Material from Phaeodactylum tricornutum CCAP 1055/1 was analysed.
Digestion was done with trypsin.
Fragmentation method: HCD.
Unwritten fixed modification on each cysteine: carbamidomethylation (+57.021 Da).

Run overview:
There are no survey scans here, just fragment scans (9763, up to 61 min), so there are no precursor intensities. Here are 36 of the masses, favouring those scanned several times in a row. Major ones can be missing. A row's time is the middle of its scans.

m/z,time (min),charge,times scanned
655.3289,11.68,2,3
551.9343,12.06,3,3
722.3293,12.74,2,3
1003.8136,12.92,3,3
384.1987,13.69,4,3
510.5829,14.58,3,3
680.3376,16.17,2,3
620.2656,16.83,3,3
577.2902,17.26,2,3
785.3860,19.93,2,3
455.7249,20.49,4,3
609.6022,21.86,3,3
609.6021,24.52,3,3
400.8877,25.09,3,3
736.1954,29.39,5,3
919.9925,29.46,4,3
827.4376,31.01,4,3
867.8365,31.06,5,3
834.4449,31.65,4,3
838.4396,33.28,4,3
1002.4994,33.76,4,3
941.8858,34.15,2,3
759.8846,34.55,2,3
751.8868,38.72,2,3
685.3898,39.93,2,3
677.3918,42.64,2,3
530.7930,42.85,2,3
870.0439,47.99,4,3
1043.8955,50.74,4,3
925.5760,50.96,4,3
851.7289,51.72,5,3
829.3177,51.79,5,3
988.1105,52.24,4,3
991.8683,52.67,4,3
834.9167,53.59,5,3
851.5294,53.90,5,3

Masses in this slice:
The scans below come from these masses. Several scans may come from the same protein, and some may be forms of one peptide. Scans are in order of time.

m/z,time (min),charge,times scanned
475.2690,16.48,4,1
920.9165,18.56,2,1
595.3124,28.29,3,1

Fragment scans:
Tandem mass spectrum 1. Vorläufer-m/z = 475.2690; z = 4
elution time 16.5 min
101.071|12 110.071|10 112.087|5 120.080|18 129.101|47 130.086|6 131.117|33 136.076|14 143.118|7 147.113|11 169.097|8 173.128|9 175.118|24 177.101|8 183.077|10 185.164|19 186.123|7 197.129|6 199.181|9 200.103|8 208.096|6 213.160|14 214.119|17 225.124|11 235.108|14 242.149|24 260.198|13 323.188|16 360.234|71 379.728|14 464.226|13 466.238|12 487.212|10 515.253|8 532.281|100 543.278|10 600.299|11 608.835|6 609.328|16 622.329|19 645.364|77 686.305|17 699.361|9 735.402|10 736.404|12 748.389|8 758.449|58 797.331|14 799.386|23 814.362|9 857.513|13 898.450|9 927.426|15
Possible identities:
* LQAQGKDADIVLIGDKGR with an M+1 precursor (prob. 90%)
Protein: ATP synthase subunit gamma, mitochondrial (PHATRDRAFT_18398, B7FTE2)
Annotation: y1 at 175.118; y3 at 360.234; y5 at 532.281; y6 at 645.364; y6++ at 323.188; y7 at 758.449; y7++ at 379.728; y8 at 857.513; b2 at 242.149; b9++ at 464.226; y5-NH3 at 515.253; b2-NH3 at 225.124; b6-NH3 at 609.328; int(IV-CO) at 185.164; int(GK) at 186.123; int(QA) at 200.103; int(IV) at 213.160; immonium Q at 101.071; immonium R-NH3 at 112.087

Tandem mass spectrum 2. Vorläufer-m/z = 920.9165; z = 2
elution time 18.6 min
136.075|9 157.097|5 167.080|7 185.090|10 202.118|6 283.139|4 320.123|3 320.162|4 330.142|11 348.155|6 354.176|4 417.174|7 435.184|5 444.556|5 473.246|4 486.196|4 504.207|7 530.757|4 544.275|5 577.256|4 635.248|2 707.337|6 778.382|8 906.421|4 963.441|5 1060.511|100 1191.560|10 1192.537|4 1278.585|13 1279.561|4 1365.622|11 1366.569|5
Possible identities:
* GAPSYSSMPGQAYAGSGPR (prob. 90%)
Protein: Uncharacterized protein (PHATRDRAFT_49957, B7GCF7)
Annotation: y5 at 473.246; y6 at 544.275; y7 at 707.337; y8 at 778.382; y11 at 1060.511; y11++ at 530.757; y12 at 1191.560; y13 at 1278.585; y14 at 1365.622; b13-H2O at 1279.561; int(PS-CO) at 157.097; int(PS-H2O) at 167.080; int(PS) at 185.090; int(PGQ) at 283.139; int(PSY-H2O) at 330.142; int(PSY) at 348.155; int(PGQA) at 354.176; int(PSYS) at 435.184; immonium Y at 136.075

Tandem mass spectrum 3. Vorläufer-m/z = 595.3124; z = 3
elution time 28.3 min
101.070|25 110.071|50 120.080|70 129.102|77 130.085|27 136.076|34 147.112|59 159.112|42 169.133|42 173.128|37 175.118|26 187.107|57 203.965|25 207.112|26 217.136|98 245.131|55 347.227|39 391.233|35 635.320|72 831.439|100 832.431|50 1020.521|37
Possible identities: not identified

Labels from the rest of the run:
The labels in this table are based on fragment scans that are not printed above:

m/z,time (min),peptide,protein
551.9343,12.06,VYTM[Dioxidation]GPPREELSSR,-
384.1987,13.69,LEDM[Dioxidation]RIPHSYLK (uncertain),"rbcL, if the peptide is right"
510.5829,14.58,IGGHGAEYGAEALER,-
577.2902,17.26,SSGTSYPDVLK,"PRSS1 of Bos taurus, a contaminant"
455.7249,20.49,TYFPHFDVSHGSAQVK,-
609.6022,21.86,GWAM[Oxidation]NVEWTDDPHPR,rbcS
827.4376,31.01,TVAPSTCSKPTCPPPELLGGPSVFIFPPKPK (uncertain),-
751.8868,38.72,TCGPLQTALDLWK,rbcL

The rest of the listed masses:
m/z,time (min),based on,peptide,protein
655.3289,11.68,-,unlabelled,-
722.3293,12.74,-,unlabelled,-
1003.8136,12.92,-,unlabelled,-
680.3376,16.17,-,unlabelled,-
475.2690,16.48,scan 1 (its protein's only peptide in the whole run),LQAQGKDADIVLIGDKGR with an M+1 precursor,"ATP synthase subunit gamma, mitochondrial (B7FTE2) (rests on one peptide)"
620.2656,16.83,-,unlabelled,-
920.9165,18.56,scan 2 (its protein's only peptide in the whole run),GAPSYSSMPGQAYAGSGPR,Uncharacterized protein (B7GCF7) (rests on one peptide)
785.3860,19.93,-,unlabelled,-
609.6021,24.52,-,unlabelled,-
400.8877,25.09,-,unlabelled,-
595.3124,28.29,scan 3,unlabelled,-
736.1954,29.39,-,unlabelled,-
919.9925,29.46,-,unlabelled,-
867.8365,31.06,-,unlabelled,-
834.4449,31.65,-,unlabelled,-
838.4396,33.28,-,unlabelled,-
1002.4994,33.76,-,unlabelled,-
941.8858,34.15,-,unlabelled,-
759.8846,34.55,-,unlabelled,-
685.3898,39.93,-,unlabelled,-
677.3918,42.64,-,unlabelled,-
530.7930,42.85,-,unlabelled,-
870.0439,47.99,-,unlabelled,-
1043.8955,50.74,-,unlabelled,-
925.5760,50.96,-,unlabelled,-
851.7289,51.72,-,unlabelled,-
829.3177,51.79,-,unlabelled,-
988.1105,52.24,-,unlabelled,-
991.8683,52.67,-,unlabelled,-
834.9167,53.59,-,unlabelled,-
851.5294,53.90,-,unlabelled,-